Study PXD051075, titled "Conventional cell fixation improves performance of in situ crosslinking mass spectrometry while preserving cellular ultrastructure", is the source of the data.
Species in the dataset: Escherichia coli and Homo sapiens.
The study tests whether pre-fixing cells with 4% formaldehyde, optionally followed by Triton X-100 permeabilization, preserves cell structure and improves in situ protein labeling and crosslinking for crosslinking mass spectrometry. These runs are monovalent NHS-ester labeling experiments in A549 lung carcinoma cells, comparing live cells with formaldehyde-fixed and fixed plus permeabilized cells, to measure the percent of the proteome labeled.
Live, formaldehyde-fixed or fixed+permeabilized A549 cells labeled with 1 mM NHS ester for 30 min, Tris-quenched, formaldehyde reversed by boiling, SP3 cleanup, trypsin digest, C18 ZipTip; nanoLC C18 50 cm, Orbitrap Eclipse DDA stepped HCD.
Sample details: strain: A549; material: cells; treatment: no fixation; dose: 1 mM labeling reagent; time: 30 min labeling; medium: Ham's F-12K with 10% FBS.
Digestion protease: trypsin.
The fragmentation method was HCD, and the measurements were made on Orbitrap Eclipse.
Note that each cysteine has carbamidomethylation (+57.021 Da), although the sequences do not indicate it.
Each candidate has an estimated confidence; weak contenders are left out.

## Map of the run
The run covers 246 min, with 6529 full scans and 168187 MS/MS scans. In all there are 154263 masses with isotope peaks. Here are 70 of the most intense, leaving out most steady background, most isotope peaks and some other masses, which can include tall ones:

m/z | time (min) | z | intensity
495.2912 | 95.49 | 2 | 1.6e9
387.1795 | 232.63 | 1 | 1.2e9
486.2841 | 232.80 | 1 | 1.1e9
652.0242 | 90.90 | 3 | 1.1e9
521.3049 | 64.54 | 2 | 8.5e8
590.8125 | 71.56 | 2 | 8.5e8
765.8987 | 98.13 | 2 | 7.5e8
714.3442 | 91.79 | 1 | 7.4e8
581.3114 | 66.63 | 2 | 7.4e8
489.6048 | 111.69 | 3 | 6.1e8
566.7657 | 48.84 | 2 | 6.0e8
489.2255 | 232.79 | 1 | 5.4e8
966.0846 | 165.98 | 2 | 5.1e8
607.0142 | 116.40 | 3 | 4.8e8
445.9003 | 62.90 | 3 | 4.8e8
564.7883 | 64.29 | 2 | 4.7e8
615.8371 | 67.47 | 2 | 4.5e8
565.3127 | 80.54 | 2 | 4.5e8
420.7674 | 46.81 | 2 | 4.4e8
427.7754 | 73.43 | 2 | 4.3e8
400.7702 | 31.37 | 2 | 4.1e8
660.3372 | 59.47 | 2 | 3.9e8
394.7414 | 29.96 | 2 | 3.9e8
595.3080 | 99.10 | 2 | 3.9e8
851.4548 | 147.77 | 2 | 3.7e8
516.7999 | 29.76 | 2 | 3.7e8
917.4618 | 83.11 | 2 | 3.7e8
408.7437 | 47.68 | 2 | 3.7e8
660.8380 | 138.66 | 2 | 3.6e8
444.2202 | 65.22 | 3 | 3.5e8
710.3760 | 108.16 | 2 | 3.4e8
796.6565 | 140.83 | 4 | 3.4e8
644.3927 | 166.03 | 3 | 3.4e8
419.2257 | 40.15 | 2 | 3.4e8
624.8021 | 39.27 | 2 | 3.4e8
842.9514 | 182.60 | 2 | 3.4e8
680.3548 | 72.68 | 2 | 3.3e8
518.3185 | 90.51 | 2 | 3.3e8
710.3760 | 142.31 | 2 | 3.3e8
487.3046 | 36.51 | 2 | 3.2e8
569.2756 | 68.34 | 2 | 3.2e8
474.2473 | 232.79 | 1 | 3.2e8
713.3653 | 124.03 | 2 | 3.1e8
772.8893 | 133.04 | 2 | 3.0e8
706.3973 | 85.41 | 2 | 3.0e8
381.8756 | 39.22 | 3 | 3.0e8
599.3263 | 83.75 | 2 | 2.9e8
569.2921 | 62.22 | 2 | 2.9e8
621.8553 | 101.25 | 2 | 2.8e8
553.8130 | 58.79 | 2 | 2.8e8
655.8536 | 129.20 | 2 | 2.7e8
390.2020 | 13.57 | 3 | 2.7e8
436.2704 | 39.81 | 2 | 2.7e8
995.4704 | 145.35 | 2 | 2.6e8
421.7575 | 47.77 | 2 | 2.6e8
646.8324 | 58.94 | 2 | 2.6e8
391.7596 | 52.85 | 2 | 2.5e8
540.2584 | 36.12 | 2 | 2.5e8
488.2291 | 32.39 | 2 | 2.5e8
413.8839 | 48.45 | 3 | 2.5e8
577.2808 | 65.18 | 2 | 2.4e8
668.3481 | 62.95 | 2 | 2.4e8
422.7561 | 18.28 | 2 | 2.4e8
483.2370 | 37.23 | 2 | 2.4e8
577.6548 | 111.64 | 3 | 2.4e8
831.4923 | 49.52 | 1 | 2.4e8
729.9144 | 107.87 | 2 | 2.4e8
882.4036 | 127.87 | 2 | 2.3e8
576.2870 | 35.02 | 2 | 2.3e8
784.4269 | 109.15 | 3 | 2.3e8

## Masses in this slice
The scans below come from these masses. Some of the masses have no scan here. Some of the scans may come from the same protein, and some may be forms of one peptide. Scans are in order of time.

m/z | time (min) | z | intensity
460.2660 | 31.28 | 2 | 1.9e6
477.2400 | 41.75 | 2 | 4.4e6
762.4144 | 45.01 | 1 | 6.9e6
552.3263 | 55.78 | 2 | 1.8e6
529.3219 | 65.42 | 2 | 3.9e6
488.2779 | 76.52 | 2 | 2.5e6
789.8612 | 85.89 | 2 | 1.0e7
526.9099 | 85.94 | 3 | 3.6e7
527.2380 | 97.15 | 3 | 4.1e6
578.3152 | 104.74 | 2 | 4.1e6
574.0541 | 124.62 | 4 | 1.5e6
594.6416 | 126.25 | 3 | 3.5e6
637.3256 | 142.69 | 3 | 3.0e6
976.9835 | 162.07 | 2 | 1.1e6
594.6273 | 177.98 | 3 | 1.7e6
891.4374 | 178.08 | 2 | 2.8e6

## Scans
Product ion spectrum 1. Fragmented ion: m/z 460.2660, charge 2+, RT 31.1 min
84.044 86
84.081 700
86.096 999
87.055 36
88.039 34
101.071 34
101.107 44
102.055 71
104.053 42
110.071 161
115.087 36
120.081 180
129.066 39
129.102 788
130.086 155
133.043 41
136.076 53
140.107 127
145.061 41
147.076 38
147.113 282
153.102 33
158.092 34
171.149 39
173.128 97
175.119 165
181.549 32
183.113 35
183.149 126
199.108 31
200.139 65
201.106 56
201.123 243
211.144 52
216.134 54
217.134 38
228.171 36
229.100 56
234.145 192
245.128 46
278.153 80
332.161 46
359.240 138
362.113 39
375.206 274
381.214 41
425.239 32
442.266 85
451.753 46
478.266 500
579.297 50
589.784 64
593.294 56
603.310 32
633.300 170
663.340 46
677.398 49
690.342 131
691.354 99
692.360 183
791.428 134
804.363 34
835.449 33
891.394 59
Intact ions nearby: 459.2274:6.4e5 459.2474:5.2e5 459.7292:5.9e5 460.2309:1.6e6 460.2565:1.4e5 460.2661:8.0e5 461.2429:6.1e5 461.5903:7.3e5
Interpretation: KVVDPFSK
Confidence: near certain
Could also be: n/a
From: Small ribosomal subunit protein eS1 (RPS3A, P61247)
Peak annotations:
84.081 imm(K-NH3)
88.039 imm(D)
101.107 a1
120.081 imm(F)
129.102 y1-H2O
130.086 y1-NH3
147.113 y1
211.144 b2-NH3
216.134 y2-H2O
228.171 b2
234.145 y2
332.161 int PFS
381.214 y3
425.239 b4-NH3
442.266 b4
451.753 precursor-NH3++
478.266 y4
593.294 y5
692.360 y6
791.428 y7

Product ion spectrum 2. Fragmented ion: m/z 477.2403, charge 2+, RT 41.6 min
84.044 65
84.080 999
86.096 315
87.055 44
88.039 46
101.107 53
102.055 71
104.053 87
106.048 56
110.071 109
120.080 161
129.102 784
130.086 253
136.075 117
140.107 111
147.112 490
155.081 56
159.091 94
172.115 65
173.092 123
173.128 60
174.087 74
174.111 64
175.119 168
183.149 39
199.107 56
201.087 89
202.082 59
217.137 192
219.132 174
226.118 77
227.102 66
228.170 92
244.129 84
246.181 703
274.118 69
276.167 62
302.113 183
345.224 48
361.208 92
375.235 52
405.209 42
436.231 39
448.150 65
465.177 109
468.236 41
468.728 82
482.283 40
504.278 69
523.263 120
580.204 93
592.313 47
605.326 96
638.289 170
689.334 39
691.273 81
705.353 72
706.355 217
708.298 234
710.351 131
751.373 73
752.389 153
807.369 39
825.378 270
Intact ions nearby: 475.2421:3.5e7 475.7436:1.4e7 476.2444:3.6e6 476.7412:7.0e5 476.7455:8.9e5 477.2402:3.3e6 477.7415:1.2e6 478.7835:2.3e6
Interpretation: KDWYDVK
Confidence: near certain
Could also be: n/a
From: Small ribosomal subunit protein eS1 (RPS3A, P61247)
Peak annotations:
84.080 imm(K-NH3)
88.039 imm(D)
101.107 a1
129.102 y1-H2O
130.086 y1-NH3
136.075 imm(Y)
147.112 y1
159.091 imm(W)
226.118 b2-H2O
227.102 b2-NH3
228.170 y2-H2O
244.129 b2
246.181 y2
361.208 y3
465.177 int DWY
468.236 precursor-H2O++
468.728 precursor-NH3++
580.204 int DWYD
691.273 b5-NH3
708.298 b5
710.351 y5
807.369 b6
825.378 y6

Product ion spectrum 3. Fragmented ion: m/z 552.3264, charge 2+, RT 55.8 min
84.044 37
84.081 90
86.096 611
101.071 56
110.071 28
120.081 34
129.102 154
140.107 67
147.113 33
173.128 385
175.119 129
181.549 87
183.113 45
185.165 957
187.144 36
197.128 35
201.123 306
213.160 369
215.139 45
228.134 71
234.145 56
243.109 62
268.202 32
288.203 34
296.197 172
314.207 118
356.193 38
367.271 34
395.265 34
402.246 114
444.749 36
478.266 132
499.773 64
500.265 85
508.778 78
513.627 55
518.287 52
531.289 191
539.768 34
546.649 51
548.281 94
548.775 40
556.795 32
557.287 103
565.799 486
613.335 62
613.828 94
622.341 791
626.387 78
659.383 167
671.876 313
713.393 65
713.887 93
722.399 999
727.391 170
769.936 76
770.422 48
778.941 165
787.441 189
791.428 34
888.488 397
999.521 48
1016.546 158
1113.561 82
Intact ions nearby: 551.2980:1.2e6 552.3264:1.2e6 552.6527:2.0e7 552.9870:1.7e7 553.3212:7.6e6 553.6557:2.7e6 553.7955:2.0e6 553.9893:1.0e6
Interpretation: K(+56.03)KVVDPFSK
Confidence: long shot
Could also be: KK(+56.03)VVDPFSK (long shot)
The peaks do not settle the modification site.
From: Small ribosomal subunit protein eS1 (RPS3A, P61247), if the peptide is right
Peak annotations (best match):
84.081 imm(K-NH3)
120.081 imm(F)
129.102 y1-H2O
147.113 y1
234.145 y2
296.197 b2-NH3
395.265 b3-NH3
478.266 y4
626.387 b5
791.428 y7

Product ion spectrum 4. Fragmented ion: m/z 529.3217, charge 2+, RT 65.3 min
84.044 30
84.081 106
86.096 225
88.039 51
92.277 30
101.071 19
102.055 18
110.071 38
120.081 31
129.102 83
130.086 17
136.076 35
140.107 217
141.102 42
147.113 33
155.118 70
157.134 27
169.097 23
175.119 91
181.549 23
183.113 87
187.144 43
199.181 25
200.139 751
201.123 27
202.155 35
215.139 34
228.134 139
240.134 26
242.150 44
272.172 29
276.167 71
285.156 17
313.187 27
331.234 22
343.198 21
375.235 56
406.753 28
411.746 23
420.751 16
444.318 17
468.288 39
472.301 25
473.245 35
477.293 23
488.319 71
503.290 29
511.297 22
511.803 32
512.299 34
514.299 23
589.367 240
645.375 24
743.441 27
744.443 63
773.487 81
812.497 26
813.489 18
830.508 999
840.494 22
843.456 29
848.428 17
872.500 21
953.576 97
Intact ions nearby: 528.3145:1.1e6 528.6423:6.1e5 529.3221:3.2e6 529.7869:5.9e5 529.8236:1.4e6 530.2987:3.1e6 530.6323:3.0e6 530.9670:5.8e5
Interpretation: NIGK(+56.03)TLVTR
Confidence: very likely
Could also be: n/a
From: Small ribosomal subunit protein eS1 (RPS3A, P61247)
Peak annotations:
86.096 imm(L/I)
175.119 y1
183.113 int VT-H2O
187.144 int TL-CO
200.139 a2
201.123 int VT
215.139 int TL
228.134 b2
242.150 int GK(+56.03)
276.167 y2
285.156 b3
343.198 int GK(+56.03)T
375.235 y3
406.753 y7-H2O++
472.301 y8++
488.319 y4
589.367 y5
773.487 y6
812.497 y7-H2O
813.489 y7-NH3
830.508 y7

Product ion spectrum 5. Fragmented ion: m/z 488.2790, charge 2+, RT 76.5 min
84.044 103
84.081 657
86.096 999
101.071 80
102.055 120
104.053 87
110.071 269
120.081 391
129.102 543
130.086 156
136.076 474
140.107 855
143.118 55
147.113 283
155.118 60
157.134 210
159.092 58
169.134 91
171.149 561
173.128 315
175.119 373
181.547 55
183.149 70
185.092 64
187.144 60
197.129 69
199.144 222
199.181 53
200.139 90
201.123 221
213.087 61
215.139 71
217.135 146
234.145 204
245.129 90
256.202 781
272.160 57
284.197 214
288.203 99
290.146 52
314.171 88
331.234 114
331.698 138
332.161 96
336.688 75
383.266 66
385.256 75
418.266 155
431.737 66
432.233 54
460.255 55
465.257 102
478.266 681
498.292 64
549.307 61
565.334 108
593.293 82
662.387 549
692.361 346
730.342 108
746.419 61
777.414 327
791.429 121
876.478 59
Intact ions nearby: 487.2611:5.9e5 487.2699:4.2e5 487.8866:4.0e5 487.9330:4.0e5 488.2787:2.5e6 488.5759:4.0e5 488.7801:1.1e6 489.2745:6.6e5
Compared with scan 1, the neutral mass is about 56.03 Da heavier. The peaks in common include that scan's y1, y2, y4, y5, y6 and y7. Moved by the same mass: that scan's b2 to 284.197, b4 to 498.292.
Interpretation: K(+56.03)VVDPFSK
Confidence: very likely
Could also be: n/a
From: Small ribosomal subunit protein eS1 (RPS3A, P61247)
Peak annotations:
84.081 imm(K-NH3)
120.081 imm(F)
129.102 y1-H2O
130.086 y1-NH3
147.113 y1
157.134 a1
234.145 y2
256.202 a2
284.197 b2
314.171 int VVD
332.161 int PFS
383.266 b3
460.255 y4-H2O
478.266 y4
498.292 b4
593.293 y5
692.361 y6
791.429 y7

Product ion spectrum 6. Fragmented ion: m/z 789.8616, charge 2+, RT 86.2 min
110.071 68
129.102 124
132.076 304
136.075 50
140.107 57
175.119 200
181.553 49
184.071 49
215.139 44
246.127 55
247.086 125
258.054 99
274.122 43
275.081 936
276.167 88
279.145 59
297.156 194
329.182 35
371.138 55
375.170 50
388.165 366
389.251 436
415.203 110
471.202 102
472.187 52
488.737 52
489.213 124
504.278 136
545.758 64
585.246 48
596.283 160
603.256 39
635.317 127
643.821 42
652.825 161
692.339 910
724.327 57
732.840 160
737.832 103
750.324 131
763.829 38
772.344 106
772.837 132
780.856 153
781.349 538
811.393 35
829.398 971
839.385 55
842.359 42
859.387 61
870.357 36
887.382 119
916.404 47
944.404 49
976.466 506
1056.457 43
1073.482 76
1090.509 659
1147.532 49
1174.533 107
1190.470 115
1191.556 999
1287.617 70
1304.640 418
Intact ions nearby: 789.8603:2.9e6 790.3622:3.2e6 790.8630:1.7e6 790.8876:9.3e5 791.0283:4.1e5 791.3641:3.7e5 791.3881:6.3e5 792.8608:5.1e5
Interpretation: NCLTNFHGMDLTR
Confidence: near certain
Could also be: n/a
From: Small ribosomal subunit protein eS1 (RPS3A, P61247)
Peak annotations:
110.071 imm(H)
175.119 y1
215.139 int LT
246.127 int CL-CO
247.086 a2
258.054 b2-NH3
274.122 int CL
275.081 b2
276.167 y2
329.182 int LTN
371.138 b3-NH3
375.170 int CLT
388.165 b3
389.251 y3
415.203 y7++
471.202 b4-H2O
472.187 b4-NH3
488.737 y8++
489.213 b4
504.278 y4
545.758 y9++
585.246 b5-H2O
596.283 y10++
603.256 b5
635.317 y5
643.821 y11-H2O++
652.825 y11++
692.339 y6
724.327 y12-NH3++
732.840 y12++
750.324 b6
780.856 precursor-H2O++
781.349 precursor-NH3++
811.393 y7-H2O
829.398 y7
859.387 a7
870.357 b7-NH3
887.382 b7
916.404 a8
944.404 b8
976.466 y8
1073.482 y9-NH3
1090.509 y9
1174.533 y10-NH3
1190.470 b10
1191.556 y10
1287.617 y11-NH3
1304.640 y11

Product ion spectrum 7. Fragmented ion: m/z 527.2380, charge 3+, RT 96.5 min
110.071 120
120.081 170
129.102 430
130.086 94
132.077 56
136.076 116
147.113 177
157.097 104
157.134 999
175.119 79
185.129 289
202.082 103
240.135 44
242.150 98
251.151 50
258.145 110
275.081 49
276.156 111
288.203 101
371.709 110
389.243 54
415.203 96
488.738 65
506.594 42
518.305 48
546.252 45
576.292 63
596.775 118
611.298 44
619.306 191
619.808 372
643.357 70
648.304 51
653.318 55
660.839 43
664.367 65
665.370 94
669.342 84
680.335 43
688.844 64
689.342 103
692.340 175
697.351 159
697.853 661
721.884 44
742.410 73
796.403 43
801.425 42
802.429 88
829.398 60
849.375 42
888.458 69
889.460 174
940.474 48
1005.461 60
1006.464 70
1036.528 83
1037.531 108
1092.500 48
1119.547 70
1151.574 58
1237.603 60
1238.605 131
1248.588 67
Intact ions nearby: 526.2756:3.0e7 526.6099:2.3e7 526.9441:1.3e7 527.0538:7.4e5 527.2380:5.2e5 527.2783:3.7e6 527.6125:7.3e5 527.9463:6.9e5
Against scan 6, this peptide measures about 0.98 Da heavier. The peaks in common include scan 6's b2, y1, y6, y7, y7++ and y8++. Shifted by that mass, divided by the ion's charge: scan 6's y9++ to 546.252, y10++ to 596.775, y11++ to 653.318.
Interpretation: NCLTN(+0.98)FHGMDLTR
Confidence: very likely
Could also be: n/a
From: Small ribosomal subunit protein eS1 (RPS3A, P61247)
Peak annotations:
110.071 imm(H)
120.081 imm(F)
175.119 y1
275.081 b2
415.203 y7++
488.738 y8++
546.252 y9++
596.775 y10++
653.318 y11++
692.340 y6
829.398 y7

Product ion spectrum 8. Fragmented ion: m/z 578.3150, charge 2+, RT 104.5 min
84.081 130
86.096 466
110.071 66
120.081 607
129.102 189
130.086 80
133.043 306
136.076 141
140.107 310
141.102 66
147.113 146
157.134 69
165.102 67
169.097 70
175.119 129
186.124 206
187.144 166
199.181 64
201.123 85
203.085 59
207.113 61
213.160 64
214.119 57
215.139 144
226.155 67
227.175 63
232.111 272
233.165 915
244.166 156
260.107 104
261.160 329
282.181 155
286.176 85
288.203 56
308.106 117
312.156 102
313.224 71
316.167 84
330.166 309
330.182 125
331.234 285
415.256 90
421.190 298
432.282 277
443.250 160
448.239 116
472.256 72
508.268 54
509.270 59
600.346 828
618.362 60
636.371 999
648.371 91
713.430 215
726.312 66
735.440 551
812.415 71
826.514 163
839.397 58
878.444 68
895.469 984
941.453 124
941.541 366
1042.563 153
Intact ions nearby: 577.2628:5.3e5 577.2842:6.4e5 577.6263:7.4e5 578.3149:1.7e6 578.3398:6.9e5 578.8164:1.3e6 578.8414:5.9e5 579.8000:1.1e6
Interpretation: LFCVGFTK(+56.03)K
Confidence: very likely
Could also be: n/a
From: Small ribosomal subunit protein eS1 (RPS3A, P61247)
Peak annotations:
84.081 imm(K-NH3)
86.096 imm(L/I)
120.081 imm(F)
129.102 y1-H2O
130.086 y1-NH3
133.043 imm(C(cam))
147.113 y1
232.111 int CV-CO
233.165 a2
260.107 int CV
261.160 b2
286.176 int TK(+56.03)
308.106 int FC
313.224 y2-H2O
331.234 y2
415.256 y3-NH3
421.190 b3
432.282 y3
448.239 y7++
618.362 y5-H2O
636.371 y5
735.440 y6
878.444 y7-NH3
895.469 y7

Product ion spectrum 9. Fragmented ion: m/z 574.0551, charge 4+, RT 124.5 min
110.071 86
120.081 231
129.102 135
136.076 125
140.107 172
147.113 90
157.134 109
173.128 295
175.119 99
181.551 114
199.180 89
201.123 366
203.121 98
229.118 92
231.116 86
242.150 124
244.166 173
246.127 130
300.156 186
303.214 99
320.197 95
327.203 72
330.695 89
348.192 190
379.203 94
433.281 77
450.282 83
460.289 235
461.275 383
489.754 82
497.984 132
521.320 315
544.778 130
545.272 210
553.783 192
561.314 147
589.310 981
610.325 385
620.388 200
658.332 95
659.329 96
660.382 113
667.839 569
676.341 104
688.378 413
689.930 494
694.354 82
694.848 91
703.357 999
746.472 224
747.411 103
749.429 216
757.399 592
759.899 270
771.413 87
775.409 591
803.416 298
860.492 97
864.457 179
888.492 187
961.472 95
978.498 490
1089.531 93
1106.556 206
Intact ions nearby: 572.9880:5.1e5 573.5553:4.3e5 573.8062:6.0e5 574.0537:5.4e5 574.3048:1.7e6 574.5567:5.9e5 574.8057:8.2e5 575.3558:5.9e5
Interpretation: GRVFEVSLADLQNDEVAFRK
Confidence: near certain
Could also be: n/a
From: Small ribosomal subunit protein eS1 (RPS3A, P61247)
Peak annotations:
120.081 imm(F)
129.102 y1-H2O
147.113 y1
173.128 int SL-CO
201.123 int SL
229.118 int EV
242.150 int LQ
300.156 int LAD
303.214 y2
379.203 b7-H2O++
450.282 y3
489.754 y8++
521.320 y4
544.778 y9-H2O++
545.272 y9-NH3++
553.783 y9++
561.314 a5
589.310 b5
610.325 y10++
620.388 y5
659.329 y11-NH3++
660.382 a6
667.839 y11++
688.378 b6
694.354 y12-H2O++
694.848 y12-NH3++
703.357 y12++
747.411 a7
749.429 y6
757.399 b7-H2O
759.899 y13++
775.409 b7
803.416 y14++
864.457 y7
888.492 b8
961.472 y8-NH3
978.498 y8
1089.531 y9-NH3
1106.556 y9

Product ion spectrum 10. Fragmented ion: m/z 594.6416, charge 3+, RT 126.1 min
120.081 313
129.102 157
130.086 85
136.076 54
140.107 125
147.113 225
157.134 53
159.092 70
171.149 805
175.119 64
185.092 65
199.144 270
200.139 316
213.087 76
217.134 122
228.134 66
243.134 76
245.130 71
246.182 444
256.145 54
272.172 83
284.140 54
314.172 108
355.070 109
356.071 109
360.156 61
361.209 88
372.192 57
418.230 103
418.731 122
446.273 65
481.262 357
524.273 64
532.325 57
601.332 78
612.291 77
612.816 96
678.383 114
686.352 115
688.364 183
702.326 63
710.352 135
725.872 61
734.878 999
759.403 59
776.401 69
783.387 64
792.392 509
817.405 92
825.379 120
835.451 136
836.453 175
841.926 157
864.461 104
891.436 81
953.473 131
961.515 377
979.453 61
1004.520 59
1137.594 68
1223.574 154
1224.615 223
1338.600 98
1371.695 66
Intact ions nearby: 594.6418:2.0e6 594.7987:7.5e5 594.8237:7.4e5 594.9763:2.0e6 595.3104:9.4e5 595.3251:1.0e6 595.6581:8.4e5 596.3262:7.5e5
Compared with scan 2, the neutral mass is about 828.44 Da heavier. Shared peaks include that scan's y1, y2, y3, y5 and y6.
Interpretation: VVDPFSK(+56.03)KDWYDVK
Confidence: very likely
Could also be: n/a
From: Small ribosomal subunit protein eS1 (RPS3A, P61247)
Peak annotations:
120.081 imm(F)
129.102 y1-H2O
130.086 y1-NH3
136.076 imm(Y)
147.113 y1
159.092 imm(W)
171.149 a2
185.092 int DP-CO
199.144 b2
213.087 int DP
217.134 int PF-CO
245.130 int PF
246.182 y2
314.172 b3
360.156 int DPF
361.209 y3
524.273 y4
612.816 y9++
686.352 y10++
710.352 y5
725.872 y11-H2O++
734.878 y11++
759.403 int PFSK(+56.03)KD
783.387 y12-H2O++
792.392 y12++
825.379 y6
841.926 y13++
953.473 y7
1137.594 y8
1371.695 y10

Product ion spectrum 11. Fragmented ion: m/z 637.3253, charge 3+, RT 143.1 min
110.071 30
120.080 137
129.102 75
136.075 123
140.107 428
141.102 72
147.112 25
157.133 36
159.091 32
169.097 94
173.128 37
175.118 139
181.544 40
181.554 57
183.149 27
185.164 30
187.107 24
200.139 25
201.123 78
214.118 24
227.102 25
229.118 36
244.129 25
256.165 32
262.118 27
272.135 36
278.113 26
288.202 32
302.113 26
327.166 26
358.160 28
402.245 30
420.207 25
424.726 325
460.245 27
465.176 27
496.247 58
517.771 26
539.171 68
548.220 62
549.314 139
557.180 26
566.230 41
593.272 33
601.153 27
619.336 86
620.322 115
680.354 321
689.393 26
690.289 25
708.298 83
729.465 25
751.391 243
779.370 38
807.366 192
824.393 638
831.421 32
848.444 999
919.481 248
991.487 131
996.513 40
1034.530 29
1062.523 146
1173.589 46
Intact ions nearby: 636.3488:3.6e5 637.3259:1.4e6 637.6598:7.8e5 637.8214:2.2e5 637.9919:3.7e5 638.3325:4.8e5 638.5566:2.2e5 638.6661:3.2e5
Against scan 2, the neutral mass is about 956.49 Da heavier. Recurring here: scan 2's b2, b5 and b6.
Interpretation: KDWYDVK(+56.03)APAMFNIR
Confidence: very likely
Could also be: n/a
From: Small ribosomal subunit protein eS1 (RPS3A, P61247)
Peak annotations:
120.080 imm(F)
136.075 imm(Y)
141.102 int AP-CO
159.091 imm(W)
169.097 int AP
175.118 y1
227.102 b2-NH3
244.129 b2
256.165 int K(+56.03)A
262.118 int FN
288.202 y2
302.113 int DW
402.245 y3
424.726 y7++
460.245 y8++
465.176 int DWY
496.247 b7++
549.314 y4
593.272 b4
680.354 y5
690.289 b5-H2O
708.298 b5
751.391 y6
779.370 a6
807.366 b6
831.421 y7-NH3
848.444 y7
919.481 y8
991.487 b7
1034.530 a8
1062.523 b8

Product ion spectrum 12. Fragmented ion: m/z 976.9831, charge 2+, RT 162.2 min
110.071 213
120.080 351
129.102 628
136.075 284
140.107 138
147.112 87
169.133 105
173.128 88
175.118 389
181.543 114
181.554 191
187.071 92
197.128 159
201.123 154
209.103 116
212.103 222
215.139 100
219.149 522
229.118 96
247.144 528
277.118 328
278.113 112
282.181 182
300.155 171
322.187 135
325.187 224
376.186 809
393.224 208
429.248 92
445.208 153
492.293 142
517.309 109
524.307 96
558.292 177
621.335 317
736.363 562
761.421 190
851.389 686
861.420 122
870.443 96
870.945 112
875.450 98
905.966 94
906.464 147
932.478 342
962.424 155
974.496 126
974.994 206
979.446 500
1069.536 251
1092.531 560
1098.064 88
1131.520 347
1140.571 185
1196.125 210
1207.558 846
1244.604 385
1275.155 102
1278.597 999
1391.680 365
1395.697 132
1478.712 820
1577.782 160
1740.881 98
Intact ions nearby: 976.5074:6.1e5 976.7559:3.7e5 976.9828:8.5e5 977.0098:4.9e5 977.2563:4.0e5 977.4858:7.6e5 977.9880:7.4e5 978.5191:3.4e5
Interpretation: VFEVSLADLQN(+0.98)DEVAFR
Confidence: near certain
Could also be: n/a
From: Small ribosomal subunit protein eS1 (RPS3A, P61247)
Peak annotations:
120.080 imm(F)
173.128 int SL-CO
175.118 y1
187.071 int AD
201.123 int SL
219.149 a2
229.118 int EV
247.144 b2
277.118 int FE
300.155 int LAD
322.187 y2
376.186 b3
393.224 y3
492.293 y4
621.335 y5
736.363 y6
851.389 y7
962.424 y8-NH3
979.446 y8
1092.531 y9
1207.558 y10
1278.597 y11
1391.680 y12
1478.712 y13
1577.782 y14

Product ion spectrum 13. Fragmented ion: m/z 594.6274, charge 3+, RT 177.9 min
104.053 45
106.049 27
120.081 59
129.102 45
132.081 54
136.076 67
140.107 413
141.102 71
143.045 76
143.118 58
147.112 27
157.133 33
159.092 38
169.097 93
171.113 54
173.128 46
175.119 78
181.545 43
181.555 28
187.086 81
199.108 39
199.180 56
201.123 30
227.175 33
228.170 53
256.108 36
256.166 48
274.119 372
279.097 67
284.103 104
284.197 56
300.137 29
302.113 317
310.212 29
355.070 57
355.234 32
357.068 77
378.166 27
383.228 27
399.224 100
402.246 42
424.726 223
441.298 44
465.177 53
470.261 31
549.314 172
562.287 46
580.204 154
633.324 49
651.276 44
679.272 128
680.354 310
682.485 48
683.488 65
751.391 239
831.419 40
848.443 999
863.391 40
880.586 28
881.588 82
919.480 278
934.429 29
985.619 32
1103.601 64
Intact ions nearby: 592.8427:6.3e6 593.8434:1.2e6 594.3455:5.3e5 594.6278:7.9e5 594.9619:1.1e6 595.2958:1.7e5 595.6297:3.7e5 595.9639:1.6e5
Compared with scan 11, this peptide measures about 128.09 Da lighter. The peaks in common include that scan's y1, y3, y4, y5, y6, y7, y7++ and y8. Shifted by that mass: that scan's b4 to 465.177 (b3 here), b5 to 580.204 (b4 here), b6 to 679.272 (b5 here), b7 to 863.391 (b6 here), b8 to 934.429 (b7 here).
Interpretation: DWYDVK(+56.03)APAMFNIR
Confidence: very likely
Could also be: n/a
From: Small ribosomal subunit protein eS1 (RPS3A, P61247)
Peak annotations:
104.053 imm(M)
120.081 imm(F)
136.076 imm(Y)
141.102 int AP-CO
159.092 imm(W)
169.097 int AP
175.119 y1
228.170 int K(+56.03)A-CO
256.166 int K(+56.03)A
274.119 a2
279.097 int YD
284.103 b2-H2O
284.197 int VK(+56.03)
300.137 int PAM
302.113 b2
355.234 int VK(+56.03)A
378.166 int YDV
399.224 int DVK(+56.03)
402.246 y3
424.726 y7++
465.177 b3
470.261 int DVK(+56.03)A
549.314 y4
562.287 int YDVK(+56.03)
580.204 b4
651.276 a5
679.272 b5
680.354 y5
751.391 y6
831.419 y7-NH3
848.443 y7
863.391 b6
919.480 y8
934.429 b7
1103.601 y9

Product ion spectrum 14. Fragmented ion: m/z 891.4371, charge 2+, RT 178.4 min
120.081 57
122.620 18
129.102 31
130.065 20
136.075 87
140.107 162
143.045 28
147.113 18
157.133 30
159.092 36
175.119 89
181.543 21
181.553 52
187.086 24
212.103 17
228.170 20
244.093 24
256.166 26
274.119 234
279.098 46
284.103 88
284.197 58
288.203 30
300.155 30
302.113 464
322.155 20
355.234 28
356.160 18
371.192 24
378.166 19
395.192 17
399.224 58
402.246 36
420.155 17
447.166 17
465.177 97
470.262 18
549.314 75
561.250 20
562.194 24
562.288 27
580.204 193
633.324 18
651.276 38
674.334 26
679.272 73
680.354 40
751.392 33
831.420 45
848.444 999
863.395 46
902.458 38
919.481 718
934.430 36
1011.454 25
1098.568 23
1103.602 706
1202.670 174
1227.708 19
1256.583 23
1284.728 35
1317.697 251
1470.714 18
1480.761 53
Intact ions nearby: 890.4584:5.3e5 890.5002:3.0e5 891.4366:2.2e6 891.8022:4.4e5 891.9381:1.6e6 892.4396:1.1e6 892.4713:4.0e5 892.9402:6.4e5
Same neutral mass as scan 13, in a different charge state and at about the same time. Shared peaks include that scan's y1, y3, y4, y5, y6, y7, y8 and y9.
Interpretation: DWYDVK(+56.03)APAMFNIR
Confidence: very likely
Could also be: n/a
From: Small ribosomal subunit protein eS1 (RPS3A, P61247)
Peak annotations:
120.081 imm(F)
136.075 imm(Y)
159.092 imm(W)
175.119 y1
228.170 int K(+56.03)A-CO
256.166 int K(+56.03)A
274.119 a2
279.098 int YD
284.103 b2-H2O
284.197 int VK(+56.03)
288.203 y2
302.113 b2
355.234 int VK(+56.03)A
378.166 int YDV
399.224 int DVK(+56.03)
402.246 y3
447.166 b3-H2O
465.177 b3
470.262 int DVK(+56.03)A
549.314 y4
561.250 int PAMFN
562.194 b4-H2O
562.288 int YDVK(+56.03)
580.204 b4
651.276 a5
674.334 int PAMFNI
679.272 b5
680.354 y5
751.392 y6
831.420 y7-NH3
848.444 y7
863.395 b6
902.458 y8-NH3
919.481 y8
934.430 b7
1103.602 y9
1202.670 y10
1317.697 y11
1480.761 y12

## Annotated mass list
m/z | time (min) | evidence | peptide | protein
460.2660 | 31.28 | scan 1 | KVVDPFSK | RPS3A
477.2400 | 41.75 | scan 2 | KDWYDVK | RPS3A
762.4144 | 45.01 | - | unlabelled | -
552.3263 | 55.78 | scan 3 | K(+56.03)KVVDPFSK (only a guess) | RPS3A, if the peptide is right
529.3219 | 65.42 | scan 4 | NIGK(+56.03)TLVTR | RPS3A
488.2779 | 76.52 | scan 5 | K(+56.03)VVDPFSK | RPS3A
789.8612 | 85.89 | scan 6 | NCLTNFHGMDLTR | RPS3A
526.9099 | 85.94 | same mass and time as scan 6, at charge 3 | NCLTNFHGMDLTR | RPS3A
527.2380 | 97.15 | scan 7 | NCLTN(+0.98)FHGMDLTR | RPS3A
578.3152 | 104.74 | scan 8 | LFCVGFTK(+56.03)K | RPS3A
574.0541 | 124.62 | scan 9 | GRVFEVSLADLQNDEVAFRK | RPS3A
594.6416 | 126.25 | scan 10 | VVDPFSK(+56.03)KDWYDVK | RPS3A
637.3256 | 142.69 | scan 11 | KDWYDVK(+56.03)APAMFNIR | RPS3A
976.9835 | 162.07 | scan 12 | VFEVSLADLQN(+0.98)DEVAFR | RPS3A
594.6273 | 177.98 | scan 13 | DWYDVK(+56.03)APAMFNIR | RPS3A
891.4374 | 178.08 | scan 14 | DWYDVK(+56.03)APAMFNIR | RPS3A

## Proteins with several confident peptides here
- Scans 1, 2, 4, 5, 6, 7, 8, 9, 10, 11, 12, 13 and 14: 10 peptides of Small ribosomal subunit protein eS1 (RPS3A, P61247). These scans cover residues 20-51, 64-83, 95-107 and 137-145 of its 264 residues. Scan 3 may belong here too.